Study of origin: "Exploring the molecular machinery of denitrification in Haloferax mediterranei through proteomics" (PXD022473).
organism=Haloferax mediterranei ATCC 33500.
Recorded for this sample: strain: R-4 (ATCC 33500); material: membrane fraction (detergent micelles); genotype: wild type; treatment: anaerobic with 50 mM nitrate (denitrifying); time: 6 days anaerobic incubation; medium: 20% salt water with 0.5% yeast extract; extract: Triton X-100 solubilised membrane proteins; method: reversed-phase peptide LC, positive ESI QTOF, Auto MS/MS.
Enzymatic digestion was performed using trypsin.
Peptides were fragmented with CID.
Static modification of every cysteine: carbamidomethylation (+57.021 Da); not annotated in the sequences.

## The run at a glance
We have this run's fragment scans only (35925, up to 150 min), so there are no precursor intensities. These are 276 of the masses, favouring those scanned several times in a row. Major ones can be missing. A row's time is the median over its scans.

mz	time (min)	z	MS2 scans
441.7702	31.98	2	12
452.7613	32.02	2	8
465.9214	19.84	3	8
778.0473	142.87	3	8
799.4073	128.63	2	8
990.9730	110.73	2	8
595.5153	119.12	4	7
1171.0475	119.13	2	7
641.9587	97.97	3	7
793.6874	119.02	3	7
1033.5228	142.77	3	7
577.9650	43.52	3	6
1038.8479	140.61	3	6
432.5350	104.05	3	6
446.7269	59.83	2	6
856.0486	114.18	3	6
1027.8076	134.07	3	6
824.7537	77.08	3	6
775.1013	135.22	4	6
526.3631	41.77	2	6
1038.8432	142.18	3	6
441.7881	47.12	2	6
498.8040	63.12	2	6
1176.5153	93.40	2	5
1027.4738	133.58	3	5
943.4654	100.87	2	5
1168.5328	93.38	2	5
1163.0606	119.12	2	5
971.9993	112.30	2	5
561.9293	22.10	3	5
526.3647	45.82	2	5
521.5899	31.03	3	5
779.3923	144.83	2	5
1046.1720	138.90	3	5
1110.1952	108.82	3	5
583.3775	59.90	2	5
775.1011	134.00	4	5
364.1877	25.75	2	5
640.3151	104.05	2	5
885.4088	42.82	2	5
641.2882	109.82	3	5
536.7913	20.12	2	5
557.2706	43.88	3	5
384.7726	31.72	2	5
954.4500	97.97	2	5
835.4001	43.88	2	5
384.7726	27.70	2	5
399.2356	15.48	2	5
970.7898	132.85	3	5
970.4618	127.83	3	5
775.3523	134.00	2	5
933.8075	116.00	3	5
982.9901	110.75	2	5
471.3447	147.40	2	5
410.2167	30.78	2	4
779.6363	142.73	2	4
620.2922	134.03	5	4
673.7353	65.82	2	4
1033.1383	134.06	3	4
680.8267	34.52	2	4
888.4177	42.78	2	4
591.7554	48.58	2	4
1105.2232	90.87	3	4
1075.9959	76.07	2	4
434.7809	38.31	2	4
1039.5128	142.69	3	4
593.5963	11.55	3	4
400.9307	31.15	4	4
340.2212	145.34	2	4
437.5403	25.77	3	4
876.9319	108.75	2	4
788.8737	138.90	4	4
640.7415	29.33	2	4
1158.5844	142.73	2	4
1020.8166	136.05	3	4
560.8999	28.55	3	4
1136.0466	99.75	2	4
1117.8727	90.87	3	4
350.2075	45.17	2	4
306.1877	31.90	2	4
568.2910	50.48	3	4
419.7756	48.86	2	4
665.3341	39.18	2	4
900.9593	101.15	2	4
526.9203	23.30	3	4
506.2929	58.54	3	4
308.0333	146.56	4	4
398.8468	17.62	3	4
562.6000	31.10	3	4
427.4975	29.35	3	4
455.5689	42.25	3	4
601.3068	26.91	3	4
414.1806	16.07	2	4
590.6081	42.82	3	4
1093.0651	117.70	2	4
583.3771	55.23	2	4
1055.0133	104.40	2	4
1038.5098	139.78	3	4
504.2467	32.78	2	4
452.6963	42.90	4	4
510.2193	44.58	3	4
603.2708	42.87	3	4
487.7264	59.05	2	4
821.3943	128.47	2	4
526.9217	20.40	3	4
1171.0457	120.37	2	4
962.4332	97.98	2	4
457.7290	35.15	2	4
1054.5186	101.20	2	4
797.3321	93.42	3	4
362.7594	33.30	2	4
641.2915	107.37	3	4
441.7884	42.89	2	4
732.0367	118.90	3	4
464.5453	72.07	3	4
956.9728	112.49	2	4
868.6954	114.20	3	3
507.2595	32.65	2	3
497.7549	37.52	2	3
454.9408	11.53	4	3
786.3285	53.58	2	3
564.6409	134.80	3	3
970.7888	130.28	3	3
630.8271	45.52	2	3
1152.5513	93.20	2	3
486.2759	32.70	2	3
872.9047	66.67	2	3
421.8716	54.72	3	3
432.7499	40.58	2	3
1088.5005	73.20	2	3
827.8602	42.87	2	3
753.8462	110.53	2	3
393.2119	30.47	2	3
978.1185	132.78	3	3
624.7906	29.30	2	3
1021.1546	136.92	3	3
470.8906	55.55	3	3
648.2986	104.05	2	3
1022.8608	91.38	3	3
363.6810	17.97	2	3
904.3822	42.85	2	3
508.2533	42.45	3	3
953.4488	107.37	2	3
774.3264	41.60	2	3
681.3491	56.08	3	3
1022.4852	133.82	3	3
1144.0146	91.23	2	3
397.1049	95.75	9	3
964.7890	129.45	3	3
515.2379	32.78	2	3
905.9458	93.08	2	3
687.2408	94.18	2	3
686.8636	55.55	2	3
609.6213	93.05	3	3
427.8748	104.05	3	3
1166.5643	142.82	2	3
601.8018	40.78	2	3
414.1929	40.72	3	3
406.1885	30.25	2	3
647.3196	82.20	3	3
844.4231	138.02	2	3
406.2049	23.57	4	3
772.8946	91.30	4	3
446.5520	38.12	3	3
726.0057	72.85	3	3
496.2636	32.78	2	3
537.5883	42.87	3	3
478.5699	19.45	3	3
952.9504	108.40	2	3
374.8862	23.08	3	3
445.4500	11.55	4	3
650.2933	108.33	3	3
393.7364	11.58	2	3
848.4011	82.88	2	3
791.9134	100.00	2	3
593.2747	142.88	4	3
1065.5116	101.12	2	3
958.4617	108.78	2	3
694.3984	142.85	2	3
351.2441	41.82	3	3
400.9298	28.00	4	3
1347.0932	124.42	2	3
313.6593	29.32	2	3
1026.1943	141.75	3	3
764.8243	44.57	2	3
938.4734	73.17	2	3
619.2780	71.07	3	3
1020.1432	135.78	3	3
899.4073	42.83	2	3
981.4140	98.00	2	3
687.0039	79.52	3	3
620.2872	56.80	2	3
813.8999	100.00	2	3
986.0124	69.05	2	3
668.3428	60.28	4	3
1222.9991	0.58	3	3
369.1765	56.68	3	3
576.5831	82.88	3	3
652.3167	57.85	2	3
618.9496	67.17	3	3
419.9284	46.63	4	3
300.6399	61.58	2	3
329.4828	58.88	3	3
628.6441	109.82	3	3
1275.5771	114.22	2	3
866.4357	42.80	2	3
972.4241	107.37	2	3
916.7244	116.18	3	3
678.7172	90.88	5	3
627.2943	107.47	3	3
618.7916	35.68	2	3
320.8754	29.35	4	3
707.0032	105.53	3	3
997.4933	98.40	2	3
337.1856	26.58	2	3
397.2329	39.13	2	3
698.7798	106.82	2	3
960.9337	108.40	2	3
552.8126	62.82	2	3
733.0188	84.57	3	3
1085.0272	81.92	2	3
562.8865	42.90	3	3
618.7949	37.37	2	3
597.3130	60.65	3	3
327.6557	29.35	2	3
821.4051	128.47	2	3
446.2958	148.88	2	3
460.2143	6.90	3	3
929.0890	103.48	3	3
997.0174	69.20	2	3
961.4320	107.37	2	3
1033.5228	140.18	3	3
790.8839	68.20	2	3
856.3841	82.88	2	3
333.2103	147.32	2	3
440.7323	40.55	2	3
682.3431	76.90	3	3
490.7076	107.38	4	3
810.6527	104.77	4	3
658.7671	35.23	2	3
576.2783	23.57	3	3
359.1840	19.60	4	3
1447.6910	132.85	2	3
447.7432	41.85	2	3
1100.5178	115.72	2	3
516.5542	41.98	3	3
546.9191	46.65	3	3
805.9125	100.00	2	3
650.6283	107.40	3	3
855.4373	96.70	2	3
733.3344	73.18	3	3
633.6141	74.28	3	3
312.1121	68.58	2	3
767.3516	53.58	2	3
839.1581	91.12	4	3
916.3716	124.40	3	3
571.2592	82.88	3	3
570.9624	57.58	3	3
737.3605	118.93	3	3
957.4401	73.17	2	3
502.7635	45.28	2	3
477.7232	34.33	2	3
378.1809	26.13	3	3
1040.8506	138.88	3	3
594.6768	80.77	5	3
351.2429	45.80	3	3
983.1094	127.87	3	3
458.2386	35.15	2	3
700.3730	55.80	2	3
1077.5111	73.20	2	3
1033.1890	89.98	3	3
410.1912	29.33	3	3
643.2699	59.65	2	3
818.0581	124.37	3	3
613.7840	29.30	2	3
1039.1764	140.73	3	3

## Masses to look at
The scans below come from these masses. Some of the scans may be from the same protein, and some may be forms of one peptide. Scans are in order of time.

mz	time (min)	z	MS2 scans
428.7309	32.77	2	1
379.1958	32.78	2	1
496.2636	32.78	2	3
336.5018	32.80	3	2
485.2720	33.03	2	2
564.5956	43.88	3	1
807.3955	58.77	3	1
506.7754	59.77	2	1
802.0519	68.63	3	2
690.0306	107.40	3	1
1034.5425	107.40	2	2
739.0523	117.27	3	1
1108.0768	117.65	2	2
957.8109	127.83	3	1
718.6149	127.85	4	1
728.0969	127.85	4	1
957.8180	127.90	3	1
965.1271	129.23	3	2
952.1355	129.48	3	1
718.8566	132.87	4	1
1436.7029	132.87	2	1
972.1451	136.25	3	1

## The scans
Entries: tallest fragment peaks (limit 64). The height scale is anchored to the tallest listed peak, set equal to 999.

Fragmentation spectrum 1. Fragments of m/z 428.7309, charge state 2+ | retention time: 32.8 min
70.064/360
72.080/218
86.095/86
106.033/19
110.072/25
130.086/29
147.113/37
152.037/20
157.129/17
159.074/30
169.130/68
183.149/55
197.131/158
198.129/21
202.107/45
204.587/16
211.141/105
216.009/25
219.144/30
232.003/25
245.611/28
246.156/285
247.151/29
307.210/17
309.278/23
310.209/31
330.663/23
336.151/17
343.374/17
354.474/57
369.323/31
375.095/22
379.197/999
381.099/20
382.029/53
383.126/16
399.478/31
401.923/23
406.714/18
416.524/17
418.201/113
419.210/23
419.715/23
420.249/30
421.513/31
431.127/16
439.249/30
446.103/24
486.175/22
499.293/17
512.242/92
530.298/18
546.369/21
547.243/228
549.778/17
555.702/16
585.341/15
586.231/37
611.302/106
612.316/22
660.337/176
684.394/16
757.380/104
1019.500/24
Best hit: VPIEGDAR
Probability correct: 95%
From: C4-dicarboxylate ABC transporter substrate-binding protein (imp, I3R8S8)
Annotation: y2 (246.156), y4 (418.201), y5 (547.243), y6 (660.337), y6(2+) (330.663), y7 (757.380), y7(2+) (379.197), b2 (197.131), b3 (310.209), b4 (439.249), b6 (611.302), a2 (169.130), parent-H2O(2+) (419.715), int. PI-CO (183.149), int. PI (211.141), immonium P (70.064), immonium V (72.080), immonium L/I (86.095)

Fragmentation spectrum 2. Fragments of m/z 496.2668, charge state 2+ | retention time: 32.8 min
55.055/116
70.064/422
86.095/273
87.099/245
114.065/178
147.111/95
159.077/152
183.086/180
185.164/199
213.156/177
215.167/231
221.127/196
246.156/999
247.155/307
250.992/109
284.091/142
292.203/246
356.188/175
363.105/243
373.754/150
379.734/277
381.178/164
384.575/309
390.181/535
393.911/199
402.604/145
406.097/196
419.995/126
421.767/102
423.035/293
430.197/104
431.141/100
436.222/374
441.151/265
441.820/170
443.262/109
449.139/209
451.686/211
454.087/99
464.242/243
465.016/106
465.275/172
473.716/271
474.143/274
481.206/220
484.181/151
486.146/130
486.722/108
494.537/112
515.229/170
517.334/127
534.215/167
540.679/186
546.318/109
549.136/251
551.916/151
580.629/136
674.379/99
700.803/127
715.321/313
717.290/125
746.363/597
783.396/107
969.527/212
Best hit: none found

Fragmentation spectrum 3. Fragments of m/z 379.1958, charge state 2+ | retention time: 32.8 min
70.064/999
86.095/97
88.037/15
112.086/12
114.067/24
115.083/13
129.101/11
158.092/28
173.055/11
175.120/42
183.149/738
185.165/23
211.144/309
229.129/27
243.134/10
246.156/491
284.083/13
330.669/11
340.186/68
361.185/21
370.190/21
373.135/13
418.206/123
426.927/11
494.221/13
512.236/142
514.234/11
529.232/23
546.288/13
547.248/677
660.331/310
Relative to scan 1, the neutral mass is about 99.07 Da lighter. Recurring here: scan 1's y2, y4, y5, y6 and y6(2+). Moved by the same mass: that scan's b3 to 211.144 (b2 here), b4 to 340.186 (b3 here), b6 to 512.236 (b5 here).
Best hit: PIEGDAR
Probability correct: 99%
From: C4-dicarboxylate ABC transporter substrate-binding protein (imp, I3R8S8)
Annotation: y1 (175.120), y2 (246.156), y3 (361.185), y4 (418.206), y5 (547.248), y6 (660.331), y6(2+) (330.669), b2 (211.144), b3 (340.186), b5 (512.236), y1-NH3 (158.092), y2-NH3 (229.129), y5-H2O (529.232), b5-H2O (494.221), a2 (183.149), parent-H2O(2+) (370.190), int. GD (173.055), int. IE (243.134), int. EGDA (373.135), immonium P (70.064), immonium L/I (86.095), immonium R-NH3 (112.086)

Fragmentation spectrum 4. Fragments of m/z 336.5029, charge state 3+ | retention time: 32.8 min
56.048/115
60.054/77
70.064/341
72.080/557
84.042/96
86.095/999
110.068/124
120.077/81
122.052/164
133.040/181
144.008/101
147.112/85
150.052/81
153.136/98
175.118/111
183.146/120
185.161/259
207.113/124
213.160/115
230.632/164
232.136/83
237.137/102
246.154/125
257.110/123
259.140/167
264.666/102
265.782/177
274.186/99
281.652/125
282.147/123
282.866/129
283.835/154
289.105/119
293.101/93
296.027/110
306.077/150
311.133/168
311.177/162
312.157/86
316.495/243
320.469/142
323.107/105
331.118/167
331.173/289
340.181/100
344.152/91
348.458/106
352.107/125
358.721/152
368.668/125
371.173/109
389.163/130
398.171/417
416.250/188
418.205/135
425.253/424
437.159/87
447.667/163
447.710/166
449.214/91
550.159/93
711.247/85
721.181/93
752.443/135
Relative to scan 3, the neutral mass is about 250.11 Da heavier. The peaks in common include scan 3's y1, y2 and y4.
Best hit: IVPIEGDAR plus a potassium ion in place of a proton (+37.956 Da), site not determined
Probability correct: 90%
From: C4-dicarboxylate ABC transporter substrate-binding protein (imp, I3R8S8)
Annotation: y1 (175.118), y2 (246.154), y4 (418.205), y5(2+) (293.101), y7(2+) (398.171), y7(3+) (265.782), y8(2+) (447.710), b2 (213.160), y3-NH3 (344.152), y7-H2O(2+) (389.163), a2 (185.161), immonium P (70.064), immonium V (72.080), immonium L/I (86.095)

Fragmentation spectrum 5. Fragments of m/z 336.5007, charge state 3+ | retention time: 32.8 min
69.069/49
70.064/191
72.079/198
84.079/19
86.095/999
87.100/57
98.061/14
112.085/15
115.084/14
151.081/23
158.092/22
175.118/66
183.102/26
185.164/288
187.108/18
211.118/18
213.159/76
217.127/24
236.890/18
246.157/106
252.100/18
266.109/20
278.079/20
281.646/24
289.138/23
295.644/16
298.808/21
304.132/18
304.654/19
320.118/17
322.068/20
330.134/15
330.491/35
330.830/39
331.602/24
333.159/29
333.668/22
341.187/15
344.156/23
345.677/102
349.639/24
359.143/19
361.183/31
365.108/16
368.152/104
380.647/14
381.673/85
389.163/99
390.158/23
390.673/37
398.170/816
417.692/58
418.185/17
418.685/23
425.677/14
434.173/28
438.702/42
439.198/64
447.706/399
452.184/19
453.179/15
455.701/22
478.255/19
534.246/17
The same precursor as scan 4 and at about the same time. A modification may sit on another residue here, which would move the fragments between the two sites. Recurring here: that scan's b2, y1, y2, y7(2+) and y8(2+).
Best hit: IVPIEGDAR and a calcium ion in place of two protons (+37.947 Da), position not fixed by the fragments
Probability correct: 90%
From: C4-dicarboxylate ABC transporter substrate-binding protein (imp, I3R8S8)
Annotation: y1 (175.118), y2 (246.157), y3 (361.183), y6(2+) (349.639), y7(2+) (398.170), y8(2+) (447.706), b2 (213.159), y1-NH3 (158.092), y3-NH3 (344.156), y7-H2O(2+) (389.163), y8-H2O(2+) (438.702), y8-NH3(2+) (439.198), a2 (185.164), parent-H2O(3+) (330.491), parent-NH3(3+) (330.830), immonium P (70.064), immonium V (72.079), immonium L/I (86.095), immonium L/I+i (87.100)

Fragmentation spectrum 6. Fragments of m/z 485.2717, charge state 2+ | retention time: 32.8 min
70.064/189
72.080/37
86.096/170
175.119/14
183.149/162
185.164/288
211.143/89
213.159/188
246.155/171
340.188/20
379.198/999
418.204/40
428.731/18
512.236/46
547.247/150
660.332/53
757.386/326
Against scan 5, this peptide measures about 37.95 Da lighter. Recurring here: scan 5's b2, y1 and y2. Shifted by that mass, divided by the ion's charge: that scan's y7(2+) to 379.198, y8(2+) to 428.731.
Best hit: IVPIEGDAR
Probability correct: 99%
From: C4-dicarboxylate ABC transporter substrate-binding protein (imp, I3R8S8)
Annotation: y1 (175.119), y2 (246.155), y4 (418.204), y5 (547.247), y6 (660.332), y7 (757.386), y7(2+) (379.198), y8(2+) (428.731), b2 (213.159), a2 (185.164), int. PI-CO (183.149), int. PI (211.143), int. PIE (340.188), int. PIEGD (512.236), immonium P (70.064), immonium V (72.080), immonium L/I (86.096)

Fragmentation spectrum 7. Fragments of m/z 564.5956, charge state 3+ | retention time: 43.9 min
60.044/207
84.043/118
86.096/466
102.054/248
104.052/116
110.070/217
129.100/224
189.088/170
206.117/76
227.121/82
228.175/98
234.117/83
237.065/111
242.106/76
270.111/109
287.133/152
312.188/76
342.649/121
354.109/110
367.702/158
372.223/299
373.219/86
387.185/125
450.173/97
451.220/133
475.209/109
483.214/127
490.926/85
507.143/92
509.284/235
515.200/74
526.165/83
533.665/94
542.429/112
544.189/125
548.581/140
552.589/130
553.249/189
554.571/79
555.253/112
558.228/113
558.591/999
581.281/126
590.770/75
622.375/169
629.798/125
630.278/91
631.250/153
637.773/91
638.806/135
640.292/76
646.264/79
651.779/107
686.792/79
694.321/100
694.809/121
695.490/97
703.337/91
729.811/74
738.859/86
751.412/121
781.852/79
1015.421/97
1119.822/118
Best hit: ESAQDGMSIELHPGAK + a sodium ion in place of a proton (+21.982 Da) (site open)
Probability correct: 40%
Not ruled out: other - 60%
From: C4-dicarboxylate ABC transporter substrate-binding protein (imp, I3R8S8), if the peptide is right
Annotation: y4 (372.223), y5 (509.284), y6 (622.375), y11(2+) (581.281), y12(2+) (638.806), y15(2+) (781.852), y12-H2O(2+) (629.798), y12-NH3(2+) (630.278), y13-NH3(2+) (694.321), b3-H2O (270.111), b12-H2O(2+) (651.779), a1 (102.054), a2 (189.088), parent-H2O(3+) (558.591), int. SAQ (287.133), immonium S (60.044), immonium L/I (86.096), immonium M (104.052), immonium H (110.070)

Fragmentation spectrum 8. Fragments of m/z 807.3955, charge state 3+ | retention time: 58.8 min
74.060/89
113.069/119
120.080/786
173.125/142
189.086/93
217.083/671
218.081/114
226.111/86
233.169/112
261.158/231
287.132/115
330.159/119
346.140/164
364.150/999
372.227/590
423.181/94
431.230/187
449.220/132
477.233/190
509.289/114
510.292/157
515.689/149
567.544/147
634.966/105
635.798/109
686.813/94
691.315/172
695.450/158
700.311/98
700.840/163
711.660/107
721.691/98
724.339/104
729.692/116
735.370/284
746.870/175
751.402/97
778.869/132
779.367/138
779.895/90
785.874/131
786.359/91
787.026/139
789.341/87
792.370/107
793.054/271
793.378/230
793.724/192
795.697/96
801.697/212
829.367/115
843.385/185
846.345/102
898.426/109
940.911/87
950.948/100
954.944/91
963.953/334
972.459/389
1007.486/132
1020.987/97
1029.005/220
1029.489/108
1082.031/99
Best hit: TDFISK(carb)ESAQDGM(ox)SIELHPGAK
Probability correct: 40%
Not ruled out: other - 60%
From: C4-dicarboxylate ABC transporter substrate-binding protein (imp, I3R8S8), if the peptide is right
Annotation: y1(2+) (74.060), y4 (372.227), y5 (509.289), y7 (751.402), y12(2+) (635.798), y15(2+) (778.869), y16(2+) (843.385), y18(2+) (972.459), y19(2+) (1029.005), b2 (217.083), b3 (364.150), b4 (477.233), b6 (735.370), y13-NH3(2+) (691.315), y15-CH4SO(2+) (746.870), y18-NH3(2+) (963.953), b3-H2O (346.140), a2 (189.086), parent-NH3(3+) (801.697), int. FI (261.158), immonium F (120.080), y15(2+)+i (779.367)

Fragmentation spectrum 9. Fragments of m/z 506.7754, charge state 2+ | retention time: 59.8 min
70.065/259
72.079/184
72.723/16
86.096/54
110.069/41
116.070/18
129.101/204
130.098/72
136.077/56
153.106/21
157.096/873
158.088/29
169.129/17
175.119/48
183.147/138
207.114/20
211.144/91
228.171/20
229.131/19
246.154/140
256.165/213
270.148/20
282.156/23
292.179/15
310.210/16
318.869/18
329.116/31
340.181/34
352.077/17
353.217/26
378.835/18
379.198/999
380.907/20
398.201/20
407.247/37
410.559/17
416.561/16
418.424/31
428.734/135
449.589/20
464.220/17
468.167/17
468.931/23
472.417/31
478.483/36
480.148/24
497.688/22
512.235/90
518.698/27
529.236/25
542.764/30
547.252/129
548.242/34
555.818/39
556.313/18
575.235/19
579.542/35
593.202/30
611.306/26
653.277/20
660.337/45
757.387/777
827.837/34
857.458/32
Compared with scan 6, this peptide measures about 43.01 Da heavier. Recurring here: that scan's y1, y2, y5, y6, y7, y7(2+) and y8(2+). Shifted by that mass: scan 6's b2 to 256.165.
Best hit: (carb)-IVPIEGDAR
Probability correct: 90%
From: C4-dicarboxylate ABC transporter substrate-binding protein (imp, I3R8S8)
Annotation: y1 (175.119), y2 (246.154), y5 (547.252), y6 (660.337), y7 (757.387), y7(2+) (379.198), y8(2+) (428.734), b1 (157.096), b2 (256.165), b3 (353.217), y2-NH3 (229.131), y5-H2O (529.236), a1 (129.101), a2 (228.171), int. PI-CO (183.147), int. PI (211.144), int. VPI (310.210), int. PIEGD (512.235), immonium P (70.065), immonium V (72.079), immonium L/I (86.096)

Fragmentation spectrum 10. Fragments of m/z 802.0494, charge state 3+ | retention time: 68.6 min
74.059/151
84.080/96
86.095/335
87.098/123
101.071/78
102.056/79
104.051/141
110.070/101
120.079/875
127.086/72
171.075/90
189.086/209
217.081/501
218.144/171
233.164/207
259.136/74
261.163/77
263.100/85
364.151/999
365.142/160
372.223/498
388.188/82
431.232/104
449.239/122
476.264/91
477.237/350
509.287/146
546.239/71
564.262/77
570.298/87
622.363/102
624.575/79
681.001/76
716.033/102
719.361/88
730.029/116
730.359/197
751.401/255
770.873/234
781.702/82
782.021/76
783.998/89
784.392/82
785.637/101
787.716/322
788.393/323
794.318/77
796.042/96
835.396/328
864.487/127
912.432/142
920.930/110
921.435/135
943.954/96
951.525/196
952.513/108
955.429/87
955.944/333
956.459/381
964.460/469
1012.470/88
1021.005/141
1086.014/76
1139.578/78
Best hit: TDFISK(carb)ESAQDGMSIELHPGAK
Probability correct: 90%
From: C4-dicarboxylate ABC transporter substrate-binding protein (imp, I3R8S8)
Annotation: y1(2+) (74.059), y4 (372.223), y5 (509.287), y6 (622.363), y7 (751.401), y8 (864.487), y9 (951.525), y9(2+) (476.264), y11 (1139.578), y11(2+) (570.298), y15(2+) (770.873), y16(2+) (835.396), y17(2+) (920.930), y18(2+) (964.460), y19(2+) (1021.005), y19(3+) (681.001), y20(3+) (730.029), b2 (217.081), b3 (364.151), b4 (477.237), b5 (564.262), y17-NH3(2+) (912.432), y18-NH3(2+) (955.944), y20-NH3(2+) (1086.014), a2 (189.086), a4 (449.239), parent-H2O(3+) (796.042), int. DF (263.100), immonium K-NH3 (84.080), immonium L/I (86.095), immonium Q (101.071), immonium E (102.056), immonium M (104.051), immonium H (110.070), immonium F (120.079), y20(3+)+i (730.359), y17(2+)+i (921.435)

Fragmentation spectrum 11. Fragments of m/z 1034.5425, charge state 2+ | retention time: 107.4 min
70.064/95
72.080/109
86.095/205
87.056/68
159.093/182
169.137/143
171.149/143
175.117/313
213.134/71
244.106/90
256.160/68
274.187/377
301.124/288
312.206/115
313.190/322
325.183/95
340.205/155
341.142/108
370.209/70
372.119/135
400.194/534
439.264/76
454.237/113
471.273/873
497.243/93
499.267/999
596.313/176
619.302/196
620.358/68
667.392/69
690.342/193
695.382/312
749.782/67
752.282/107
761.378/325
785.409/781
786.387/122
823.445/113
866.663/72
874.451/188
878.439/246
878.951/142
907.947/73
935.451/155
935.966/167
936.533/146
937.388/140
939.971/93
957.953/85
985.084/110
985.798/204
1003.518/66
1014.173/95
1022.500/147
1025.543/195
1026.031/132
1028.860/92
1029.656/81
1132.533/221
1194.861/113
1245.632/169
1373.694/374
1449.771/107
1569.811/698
Best hit: VVGGWPVGAIEELAATEDVR
Probability correct: 99%
From: C4-dicarboxylate ABC transporter substrate-binding protein (imp, I3R8S8)
Annotation: y1 (175.117), y2 (274.187), y5 (619.302), y6 (690.342), y7 (761.378), y8 (874.451), y9 (1003.518), y10 (1132.533), y11 (1245.632), y13 (1373.694), y15 (1569.811), y15(2+) (785.409), y16(2+) (878.439), b4 (313.190), b5 (499.267), b6 (596.313), b7 (695.382), b9 (823.445), b10 (936.533), b15 (1449.771), a2 (171.149), a5 (471.273), a7 (667.392), parent-H2O(2+) (1025.543), parent-NH3(2+) (1026.031), int. GW (244.106), immonium P (70.064), immonium V (72.080), immonium L/I (86.095), immonium W (159.093)

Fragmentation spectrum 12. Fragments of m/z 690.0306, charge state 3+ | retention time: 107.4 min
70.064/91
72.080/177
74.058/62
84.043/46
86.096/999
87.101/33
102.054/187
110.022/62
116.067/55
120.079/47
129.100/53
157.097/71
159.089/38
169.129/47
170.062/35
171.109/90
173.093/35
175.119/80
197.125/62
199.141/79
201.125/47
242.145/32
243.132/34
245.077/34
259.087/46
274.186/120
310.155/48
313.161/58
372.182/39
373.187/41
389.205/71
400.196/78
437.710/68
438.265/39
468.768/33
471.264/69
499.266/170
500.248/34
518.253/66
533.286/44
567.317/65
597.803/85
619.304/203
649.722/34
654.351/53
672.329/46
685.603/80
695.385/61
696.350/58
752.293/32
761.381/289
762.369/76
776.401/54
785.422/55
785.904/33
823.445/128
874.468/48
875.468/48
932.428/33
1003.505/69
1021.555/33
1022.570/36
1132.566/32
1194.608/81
Same neutral mass as scan 11, in a different charge state and at about the same time. Shared peaks include scan 11's b9, y1, y2, y5, y7, y8, y9 and y15(2+).
Best hit: VVGGWPVGAIEELAATEDVR
Probability correct: 99%
From: C4-dicarboxylate ABC transporter substrate-binding protein (imp, I3R8S8)
Annotation: y1 (175.119), y2 (274.186), y4 (518.253), y5 (619.304), y5(2+) (310.155), y7 (761.381), y8 (874.468), y9 (1003.505), y10 (1132.566), y15(2+) (785.422), b2 (199.141), b5 (499.266), b7 (695.385), b9 (823.445), b12 (1194.608), y3-NH3 (372.182), y4-H2O (500.248), y6-H2O (672.329), y15-H2O(2+) (776.401), int. VG (157.097), int. AT (173.093), int. IE (243.132), int. ED (245.077), int. VGGW (400.196), int. PVGAIE (567.317), immonium P (70.064), immonium V (72.080), immonium L/I (86.096), immonium E (102.054), y8+i (875.468)

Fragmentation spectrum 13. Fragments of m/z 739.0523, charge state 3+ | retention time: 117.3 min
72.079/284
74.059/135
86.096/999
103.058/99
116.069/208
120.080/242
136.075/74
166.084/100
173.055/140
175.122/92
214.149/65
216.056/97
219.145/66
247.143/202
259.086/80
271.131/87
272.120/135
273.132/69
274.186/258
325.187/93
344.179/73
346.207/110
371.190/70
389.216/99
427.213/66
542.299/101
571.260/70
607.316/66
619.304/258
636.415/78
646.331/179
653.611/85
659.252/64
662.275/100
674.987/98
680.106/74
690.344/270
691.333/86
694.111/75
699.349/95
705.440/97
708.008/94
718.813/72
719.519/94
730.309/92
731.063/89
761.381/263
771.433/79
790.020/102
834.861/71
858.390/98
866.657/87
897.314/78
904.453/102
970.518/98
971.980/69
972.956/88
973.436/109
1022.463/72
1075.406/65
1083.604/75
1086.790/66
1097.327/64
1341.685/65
Compared with scan 11, the neutral mass is about 147.06 Da heavier. The peaks in common include that scan's y1, y2, y5, y6 and y7. Moved by the same mass: that scan's b5 to 646.331 (b6 here), b9 to 970.518 (b10 here), b10 to 1083.604 (b11 here).
Best hit: FVVGGWPVGAIEELAATEDVR
Probability correct: 99%
From: C4-dicarboxylate ABC transporter substrate-binding protein (imp, I3R8S8)
Annotation: y1 (175.122), y2 (274.186), y3 (389.216), y5 (619.304), y6 (690.344), y7 (761.381), b2 (247.143), b3 (346.207), b6 (646.331), b10 (970.518), b11 (1083.604), b13 (1341.685), a2 (219.145), int. PVGA (325.187), int. GAIE (371.190), immonium V (72.079), immonium T (74.059), immonium L/I (86.096), immonium F (120.080)

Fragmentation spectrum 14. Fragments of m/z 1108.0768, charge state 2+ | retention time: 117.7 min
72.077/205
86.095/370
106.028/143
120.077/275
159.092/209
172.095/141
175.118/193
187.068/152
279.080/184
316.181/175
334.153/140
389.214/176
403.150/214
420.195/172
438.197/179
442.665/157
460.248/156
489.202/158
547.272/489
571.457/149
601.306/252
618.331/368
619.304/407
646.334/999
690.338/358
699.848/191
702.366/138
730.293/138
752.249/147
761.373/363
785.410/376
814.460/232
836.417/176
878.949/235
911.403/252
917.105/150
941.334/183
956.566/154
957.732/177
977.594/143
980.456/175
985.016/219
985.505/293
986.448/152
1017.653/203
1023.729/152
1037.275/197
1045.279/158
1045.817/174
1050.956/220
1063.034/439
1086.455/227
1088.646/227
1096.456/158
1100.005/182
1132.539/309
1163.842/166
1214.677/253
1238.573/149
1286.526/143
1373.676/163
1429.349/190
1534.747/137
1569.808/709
The same neutral mass as scan 13, at another charge and at about the same time. The peaks in common include scan 13's b6, y1, y3, y5, y6 and y7.
Best hit: FVVGGWPVGAIEELAATEDVR
Probability correct: 99%
From: C4-dicarboxylate ABC transporter substrate-binding protein (imp, I3R8S8)
Annotation: y1 (175.118), y3 (389.214), y5 (619.304), y6 (690.338), y7 (761.373), y10 (1132.539), y13 (1373.676), y15 (1569.808), y15(2+) (785.410), y19(2+) (985.016), b5 (460.248), b6 (646.334), y9-H2O (985.505), immonium L/I (86.095), immonium W (159.092)

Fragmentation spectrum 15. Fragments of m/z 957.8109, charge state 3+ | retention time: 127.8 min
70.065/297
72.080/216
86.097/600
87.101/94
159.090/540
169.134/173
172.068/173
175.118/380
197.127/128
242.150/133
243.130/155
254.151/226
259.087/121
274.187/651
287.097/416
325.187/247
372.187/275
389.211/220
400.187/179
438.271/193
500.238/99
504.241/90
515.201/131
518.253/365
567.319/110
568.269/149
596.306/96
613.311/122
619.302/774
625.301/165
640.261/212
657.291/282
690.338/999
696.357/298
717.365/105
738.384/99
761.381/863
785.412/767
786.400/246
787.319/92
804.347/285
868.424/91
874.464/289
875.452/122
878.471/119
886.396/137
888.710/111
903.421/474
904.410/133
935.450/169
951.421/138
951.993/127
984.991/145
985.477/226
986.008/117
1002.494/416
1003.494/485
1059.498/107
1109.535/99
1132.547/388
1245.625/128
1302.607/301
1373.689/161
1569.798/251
Compared with scan 14, this peptide measures about 656.27 Da heavier. Recurring here: scan 14's y3, y5, y6, y7, y10, y13, y15 and y15(2+). Moved by the same mass: scan 14's b6 to 1302.607 (b13 here).
Best hit: NGDIDAAFVVGGWPVGAIEELAATEDVR
Probability correct: 99%
From: C4-dicarboxylate ABC transporter substrate-binding protein (imp, I3R8S8)
Annotation: y1 (175.118), y2 (274.187), y3 (389.211), y4 (518.253), y5 (619.302), y6 (690.338), y7 (761.381), y8 (874.464), y9 (1003.494), y10 (1132.547), y11 (1245.625), y13 (1373.689), y15 (1569.798), y15(2+) (785.412), y19(2+) (984.991), b2 (172.068), b3 (287.097), b4 (400.187), b5 (515.201), b7 (657.291), b8 (804.347), b9 (903.421), b10 (1002.494), b11 (1059.498), b13 (1302.607), y3-NH3 (372.187), y4-H2O (500.238), b7-NH3 (640.261), b8-NH3 (787.319), b9-NH3 (886.396), b10-NH3 (985.477), int. PV-CO (169.134), int. PV (197.127), int. GAI (242.150), int. PVG (254.151), int. PVGA (325.187), int. PVGAI (438.271), immonium P (70.065), immonium V (72.080), immonium L/I (86.097), immonium W (159.090), immonium L/I+i (87.101)

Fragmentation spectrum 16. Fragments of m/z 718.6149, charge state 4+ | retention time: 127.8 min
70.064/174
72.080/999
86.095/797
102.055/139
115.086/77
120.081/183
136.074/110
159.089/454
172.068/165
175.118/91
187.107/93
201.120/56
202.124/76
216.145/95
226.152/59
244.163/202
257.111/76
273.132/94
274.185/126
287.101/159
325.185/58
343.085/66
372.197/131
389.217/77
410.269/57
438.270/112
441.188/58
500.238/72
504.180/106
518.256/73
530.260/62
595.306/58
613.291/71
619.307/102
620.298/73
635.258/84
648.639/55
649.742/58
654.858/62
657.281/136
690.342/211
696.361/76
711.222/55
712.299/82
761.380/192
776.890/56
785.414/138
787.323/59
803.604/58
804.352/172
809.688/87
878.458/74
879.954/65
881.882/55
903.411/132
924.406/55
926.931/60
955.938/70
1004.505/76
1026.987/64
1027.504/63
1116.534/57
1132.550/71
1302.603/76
Same neutral mass as scan 15, in a different charge state and at about the same time. Shared peaks include that scan's y2, y3, y4, y5, y6, y7, y10 and y15(2+).
Best hit: NGDIDAAFVVGGWPVGAIEELAATEDVR
Probability correct: 99%
From: C4-dicarboxylate ABC transporter substrate-binding protein (imp, I3R8S8)
Annotation: y1 (175.118), y2 (274.185), y3 (389.217), y4 (518.256), y5 (619.307), y6 (690.342), y7 (761.380), y10 (1132.550), y15(2+) (785.414), y16(2+) (878.458), b3 (287.101), b7 (657.281), b8 (804.352), b9 (903.411), b12 (1116.534), b13 (1302.603), y4-H2O (500.238), y15-NH3(2+) (776.890), b8-NH3 (787.323), int. PVGA (325.185), int. PVGAI (438.270), immonium P (70.064), immonium V (72.080), immonium L/I (86.095), immonium E (102.055), immonium F (120.081), immonium W (159.089)

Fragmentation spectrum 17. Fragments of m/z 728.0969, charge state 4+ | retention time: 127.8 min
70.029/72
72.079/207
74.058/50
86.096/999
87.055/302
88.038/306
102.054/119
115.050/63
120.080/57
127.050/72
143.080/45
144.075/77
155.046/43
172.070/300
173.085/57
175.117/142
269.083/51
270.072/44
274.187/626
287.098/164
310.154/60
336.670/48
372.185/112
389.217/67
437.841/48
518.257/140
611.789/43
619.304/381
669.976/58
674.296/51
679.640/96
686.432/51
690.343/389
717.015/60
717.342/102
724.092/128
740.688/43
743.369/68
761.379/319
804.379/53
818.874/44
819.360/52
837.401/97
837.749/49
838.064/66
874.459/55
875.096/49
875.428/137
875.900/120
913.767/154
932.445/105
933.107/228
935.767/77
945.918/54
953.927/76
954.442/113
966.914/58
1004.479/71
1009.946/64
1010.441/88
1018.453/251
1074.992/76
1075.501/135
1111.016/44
Best hit: NGDIDAAFVVGGWPVGAIEELAATEDVR and a calcium ion in place of two protons (+37.947 Da), position not fixed by the fragments
Probability correct: 40%
Not ruled out: other - 60%
From: C4-dicarboxylate ABC transporter substrate-binding protein (imp, I3R8S8), if the peptide is right
Annotation: y1 (175.117), y2 (274.187), y3 (389.217), y4 (518.257), y5 (619.304), y5(2+) (310.154), y6 (690.343), y7 (761.379), y8 (874.459), y15(2+) (804.379), y18(2+) (954.442), b2 (172.070), b3 (287.098), y3-NH3 (372.185), y6-H2O(2+) (336.670), y7-H2O (743.369), y18-NH3(2+) (945.918), b2-NH3 (155.046), b3-NH3 (270.072), a1 (87.055), a2 (144.075), int. GG (115.050), int. AA (143.080), immonium V (72.079), immonium L/I (86.096), immonium D (88.038), immonium E (102.054), immonium F (120.080)

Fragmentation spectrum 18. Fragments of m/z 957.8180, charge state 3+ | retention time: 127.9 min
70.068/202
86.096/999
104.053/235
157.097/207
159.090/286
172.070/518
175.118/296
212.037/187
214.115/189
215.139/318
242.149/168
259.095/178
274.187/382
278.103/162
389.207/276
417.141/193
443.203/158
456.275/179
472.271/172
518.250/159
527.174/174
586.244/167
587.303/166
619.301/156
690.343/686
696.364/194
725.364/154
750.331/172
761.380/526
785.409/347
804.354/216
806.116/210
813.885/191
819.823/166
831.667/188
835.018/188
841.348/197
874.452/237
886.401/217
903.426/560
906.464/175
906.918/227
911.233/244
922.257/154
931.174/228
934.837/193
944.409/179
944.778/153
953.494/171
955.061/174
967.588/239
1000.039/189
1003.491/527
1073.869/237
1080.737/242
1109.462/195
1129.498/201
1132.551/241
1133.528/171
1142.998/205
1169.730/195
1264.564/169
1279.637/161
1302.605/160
The same neutral mass as scan 16, at another charge and at about the same time. Recurring here: scan 16's y2, y3, y4, y5, y6, y7, y10 and y15(2+).
Best hit: NGDIDAAFVVGGWPVGAIEELAATEDVR
Probability correct: 99%
From: C4-dicarboxylate ABC transporter substrate-binding protein (imp, I3R8S8)
Annotation: y1 (175.118), y2 (274.187), y3 (389.207), y4 (518.250), y5 (619.301), y6 (690.343), y7 (761.380), y8 (874.452), y9 (1003.491), y10 (1132.551), y15(2+) (785.409), b2 (172.070), b6 (586.244), b8 (804.354), b9 (903.426), b13 (1302.605), b9-NH3 (886.401), int. VG (157.097), int. GAI (242.149), immonium P (70.068), immonium L/I (86.096), immonium W (159.090)

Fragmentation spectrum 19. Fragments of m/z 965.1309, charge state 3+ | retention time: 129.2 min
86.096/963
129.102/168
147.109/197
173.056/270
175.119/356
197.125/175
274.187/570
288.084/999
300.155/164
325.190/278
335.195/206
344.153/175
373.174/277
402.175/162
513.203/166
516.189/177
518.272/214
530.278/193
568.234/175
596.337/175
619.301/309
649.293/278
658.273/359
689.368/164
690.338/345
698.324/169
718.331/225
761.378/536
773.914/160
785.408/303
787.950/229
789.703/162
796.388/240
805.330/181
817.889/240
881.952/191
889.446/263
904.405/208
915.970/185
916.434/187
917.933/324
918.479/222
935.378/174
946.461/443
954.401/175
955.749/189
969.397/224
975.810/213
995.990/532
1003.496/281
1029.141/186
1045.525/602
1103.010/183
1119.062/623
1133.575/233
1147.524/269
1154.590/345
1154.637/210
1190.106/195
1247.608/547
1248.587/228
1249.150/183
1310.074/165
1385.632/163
Relative to scan 18, this peptide measures about 21.94 Da heavier. Recurring here: scan 18's y1, y2, y5, y6, y7 and y9. Moved by the same mass, divided by the ion's charge: that scan's y15(2+) to 796.388.
Best hit: NGDIDAAFVVGGWPVGAIEELAATEDVR with a sodium ion in place of a proton (+21.982 Da); the site is not settled
Probability correct: 90%
From: C4-dicarboxylate ABC transporter substrate-binding protein (imp, I3R8S8)
Annotation: y1 (175.119), y2 (274.187), y5 (619.301), y6 (690.338), y7 (761.378), y9 (1003.496), y15(2+) (796.388), y16(2+) (889.446), y17(2+) (917.933), y18(2+) (946.461), y19(2+) (995.990), y20(2+) (1045.525), y21(2+) (1119.062), y22(2+) (1154.590), y23(2+) (1190.106), y24(2+) (1247.608), b6-H2O (568.234), int. GD (173.056), int. IDA (300.155), immonium L/I (86.096)

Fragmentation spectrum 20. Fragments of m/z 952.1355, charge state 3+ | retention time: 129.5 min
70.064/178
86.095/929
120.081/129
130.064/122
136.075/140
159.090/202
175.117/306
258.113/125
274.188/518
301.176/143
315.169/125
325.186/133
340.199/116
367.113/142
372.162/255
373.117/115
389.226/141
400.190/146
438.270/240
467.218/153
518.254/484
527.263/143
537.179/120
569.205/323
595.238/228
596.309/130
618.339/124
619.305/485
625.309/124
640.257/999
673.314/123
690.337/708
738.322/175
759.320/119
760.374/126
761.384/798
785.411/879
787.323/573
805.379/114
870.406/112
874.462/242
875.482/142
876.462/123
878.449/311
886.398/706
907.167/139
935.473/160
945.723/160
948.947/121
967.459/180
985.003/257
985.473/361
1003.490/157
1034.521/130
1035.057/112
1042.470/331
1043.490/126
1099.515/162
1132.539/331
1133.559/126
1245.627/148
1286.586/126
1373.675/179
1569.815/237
Relative to scan 15, this peptide measures about 17.03 Da lighter. Shared peaks include that scan's y8, y9, y10, y11, y13, y15, y15(2+) and y19(2+). Moved by the same mass: scan 15's b7 to 640.257, b8 to 787.323, b9 to 886.398, b10 to 985.473, b11 to 1042.470.
Best hit: N(-nh3)GDIDAAFVVGGWPVGAIEELAATEDVR
Probability correct: 60%
Not ruled out: other - 40%
From: C4-dicarboxylate ABC transporter substrate-binding protein (imp, I3R8S8), if the peptide is right
Annotation: y1 (175.117), y2 (274.188), y4 (518.254), y5 (619.305), y6 (690.337), y7 (761.384), y8 (874.462), y9 (1003.490), y10 (1132.539), y11 (1245.627), y13 (1373.675), y15 (1569.815), y15(2+) (785.411), y16(2+) (878.449), y18(2+) (935.473), y19(2+) (985.003), y20(2+) (1034.521), b7 (640.257), b8 (787.323), b9 (886.398), b10 (985.473), b11 (1042.470), b12 (1099.515), y6-NH3 (673.314), b10-H2O (967.459), int. PVGA (325.186), int. PVGAI (438.270), immonium P (70.064), immonium L/I (86.095), immonium F (120.081), immonium W (159.090)

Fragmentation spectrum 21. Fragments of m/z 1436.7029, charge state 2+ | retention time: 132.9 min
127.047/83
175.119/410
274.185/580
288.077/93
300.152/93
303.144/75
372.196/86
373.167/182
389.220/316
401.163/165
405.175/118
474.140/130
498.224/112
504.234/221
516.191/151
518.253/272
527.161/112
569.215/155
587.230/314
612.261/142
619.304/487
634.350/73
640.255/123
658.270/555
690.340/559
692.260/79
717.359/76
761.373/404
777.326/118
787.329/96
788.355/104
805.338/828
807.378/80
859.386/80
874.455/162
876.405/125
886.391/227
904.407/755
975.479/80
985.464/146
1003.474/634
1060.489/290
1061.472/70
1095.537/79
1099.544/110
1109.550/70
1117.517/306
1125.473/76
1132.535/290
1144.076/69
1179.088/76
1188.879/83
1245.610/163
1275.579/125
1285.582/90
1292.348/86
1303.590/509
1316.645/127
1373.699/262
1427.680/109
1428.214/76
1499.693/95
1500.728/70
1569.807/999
Compared with scan 18, the neutral mass is about 0.96 Da heavier. The peaks in common include that scan's y1, y2, y4, y5, y6, y7, y8 and y10. Moved by the same mass: that scan's b13 to 1303.590.
Best hit: N(deam)GDIDAAFVVGGWPVGAIEELAATEDVR
Probability correct: 99%
From: C4-dicarboxylate ABC transporter substrate-binding protein (imp, I3R8S8)
Annotation: y1 (175.119), y2 (274.185), y3 (389.220), y4 (518.253), y5 (619.304), y6 (690.340), y7 (761.373), y8 (874.455), y10 (1132.535), y11 (1245.610), y12 (1316.645), y13 (1373.699), y15 (1569.807), y23(2+) (1179.088), b3 (288.077), b4 (401.163), b5 (516.191), b6 (587.230), b7 (658.270), b8 (805.338), b9 (904.407), b10 (1003.474), b11 (1060.489), b12 (1117.517), b13 (1303.590), b15 (1499.693), y21-NH3(2+) (1099.544), b6-H2O (569.215), b7-H2O (640.255), b8-H2O (787.329), b9-H2O (886.391), b10-H2O (985.464), b13-H2O (1285.582), a4 (373.167), a9 (876.405), a10 (975.479), parent-H2O(2+) (1427.680), parent-NH3(2+) (1428.214), int. IDA (300.152), int. DAAF (405.175)

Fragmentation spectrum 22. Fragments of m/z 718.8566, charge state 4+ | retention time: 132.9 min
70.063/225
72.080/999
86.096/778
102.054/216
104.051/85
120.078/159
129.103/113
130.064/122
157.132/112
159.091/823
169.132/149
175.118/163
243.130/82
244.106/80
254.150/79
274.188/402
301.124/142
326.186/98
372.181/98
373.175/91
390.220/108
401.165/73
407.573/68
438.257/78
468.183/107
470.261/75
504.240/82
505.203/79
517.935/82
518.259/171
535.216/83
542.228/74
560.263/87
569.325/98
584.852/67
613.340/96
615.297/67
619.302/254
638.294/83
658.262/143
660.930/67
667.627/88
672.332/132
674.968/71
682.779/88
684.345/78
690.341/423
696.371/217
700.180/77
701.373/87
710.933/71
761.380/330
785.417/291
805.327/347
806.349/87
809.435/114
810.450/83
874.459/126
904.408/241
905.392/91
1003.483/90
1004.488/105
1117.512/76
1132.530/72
Same neutral mass as scan 21, at another charge and at about the same time. The peaks in common include that scan's y1, y2, y4, y5, y6, y7, y8 and y10.
Best hit: N(deam)GDIDAAFVVGGWPVGAIEELAATEDVR
Probability correct: 95%
From: C4-dicarboxylate ABC transporter substrate-binding protein (imp, I3R8S8)
Annotation: y1 (175.118), y2 (274.188), y4 (518.259), y5 (619.302), y6 (690.341), y7 (761.380), y8 (874.459), y10 (1132.530), y15(2+) (785.417), b4 (401.165), b7 (658.262), b8 (805.327), b9 (904.408), b10 (1003.483), b12 (1117.512), y3-NH3 (372.181), y6-H2O (672.332), int. GW (244.106), int. PVG (254.150), immonium P (70.063), immonium V (72.080), immonium L/I (86.096), immonium E (102.054), immonium F (120.078), immonium W (159.091), b10+i (1004.488)

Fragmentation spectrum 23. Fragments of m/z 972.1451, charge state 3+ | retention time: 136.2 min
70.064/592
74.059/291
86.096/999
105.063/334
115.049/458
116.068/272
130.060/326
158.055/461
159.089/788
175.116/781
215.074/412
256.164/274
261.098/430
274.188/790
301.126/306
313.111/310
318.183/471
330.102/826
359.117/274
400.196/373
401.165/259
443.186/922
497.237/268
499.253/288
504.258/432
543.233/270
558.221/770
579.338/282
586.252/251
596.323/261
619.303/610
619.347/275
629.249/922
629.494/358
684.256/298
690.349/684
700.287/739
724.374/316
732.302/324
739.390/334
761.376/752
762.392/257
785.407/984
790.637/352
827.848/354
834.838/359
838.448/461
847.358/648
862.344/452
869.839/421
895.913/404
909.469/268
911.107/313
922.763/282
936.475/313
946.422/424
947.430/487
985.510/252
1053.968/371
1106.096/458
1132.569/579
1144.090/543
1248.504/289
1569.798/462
Against scan 18, the neutral mass is about 42.98 Da heavier. The peaks in common include that scan's y1, y2, y5, y6, y7, y10 and y15(2+). Shifted by that mass: that scan's b9 to 946.422.
Best hit: (carb)-NGDIDAAFVVGGWPVGAIEELAATEDVR
Probability correct: 90%
From: C4-dicarboxylate ABC transporter substrate-binding protein (imp, I3R8S8)
Annotation: y1 (175.116), y2 (274.188), y5 (619.303), y6 (690.349), y7 (761.376), y10 (1132.569), y15 (1569.798), y15(2+) (785.407), b1 (158.055), b2 (215.074), b3 (330.102), b4 (443.186), b5 (558.221), b6 (629.249), b7 (700.287), b8 (847.358), b9 (946.422), y9-H2O (985.510), a1 (130.060), int. GG (115.049), int. VVG (256.164), int. GGW (301.126), int. VGGW (400.196), int. GDID (401.165), immonium P (70.064), immonium T (74.059), immonium L/I (86.096), immonium W (159.089), b9+i (947.430)

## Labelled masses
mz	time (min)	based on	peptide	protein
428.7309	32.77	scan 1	VPIEGDAR	imp
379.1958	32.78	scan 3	PIEGDAR	imp
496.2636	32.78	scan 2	unassigned	-
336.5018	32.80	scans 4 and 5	IVPIEGDAR with a potassium ion in place of a proton (+37.956 Da) (unlocalised)	imp
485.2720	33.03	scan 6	IVPIEGDAR	imp
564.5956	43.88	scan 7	ESAQDGMSIELHPGAK, carrying a sodium ion in place of a proton (+21.982 Da) at an undetermined site (only a guess)	imp, if the peptide is right
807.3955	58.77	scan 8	TDFISK(carb)ESAQDGM(ox)SIELHPGAK (only a guess)	imp, if the peptide is right
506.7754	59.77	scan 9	(carb)-IVPIEGDAR	imp
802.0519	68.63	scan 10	TDFISK(carb)ESAQDGMSIELHPGAK	imp
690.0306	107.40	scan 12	VVGGWPVGAIEELAATEDVR	imp
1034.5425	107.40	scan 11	VVGGWPVGAIEELAATEDVR	imp
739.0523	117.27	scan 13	FVVGGWPVGAIEELAATEDVR	imp
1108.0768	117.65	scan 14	FVVGGWPVGAIEELAATEDVR	imp
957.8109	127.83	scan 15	NGDIDAAFVVGGWPVGAIEELAATEDVR	imp
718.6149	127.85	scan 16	NGDIDAAFVVGGWPVGAIEELAATEDVR	imp
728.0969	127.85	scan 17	NGDIDAAFVVGGWPVGAIEELAATEDVR + a calcium ion in place of two protons (+37.947 Da) (site open) (only a guess)	imp, if the peptide is right
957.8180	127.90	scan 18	NGDIDAAFVVGGWPVGAIEELAATEDVR	imp
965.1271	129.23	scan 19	NGDIDAAFVVGGWPVGAIEELAATEDVR, carrying a sodium ion in place of a proton (+21.982 Da) at an undetermined site	imp
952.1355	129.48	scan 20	N(-nh3)GDIDAAFVVGGWPVGAIEELAATEDVR (uncertain)	imp, if the peptide is right
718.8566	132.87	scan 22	N(deam)GDIDAAFVVGGWPVGAIEELAATEDVR	imp
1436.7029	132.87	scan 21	N(deam)GDIDAAFVVGGWPVGAIEELAATEDVR	imp
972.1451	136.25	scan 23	(carb)-NGDIDAAFVVGGWPVGAIEELAATEDVR	imp

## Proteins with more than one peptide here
- Scans 1, 3, 4, 5, 6, 9, 10, 11, 12, 13, 14, 15, 16, 18, 19, 21, 22 and 23: 7 peptides of C4-dicarboxylate ABC transporter substrate-binding protein (imp, I3R8S8). These scans cover residues 211-247 and 311-332 of its 336 residues. Scans 7, 8, 17 and 20 may belong here too.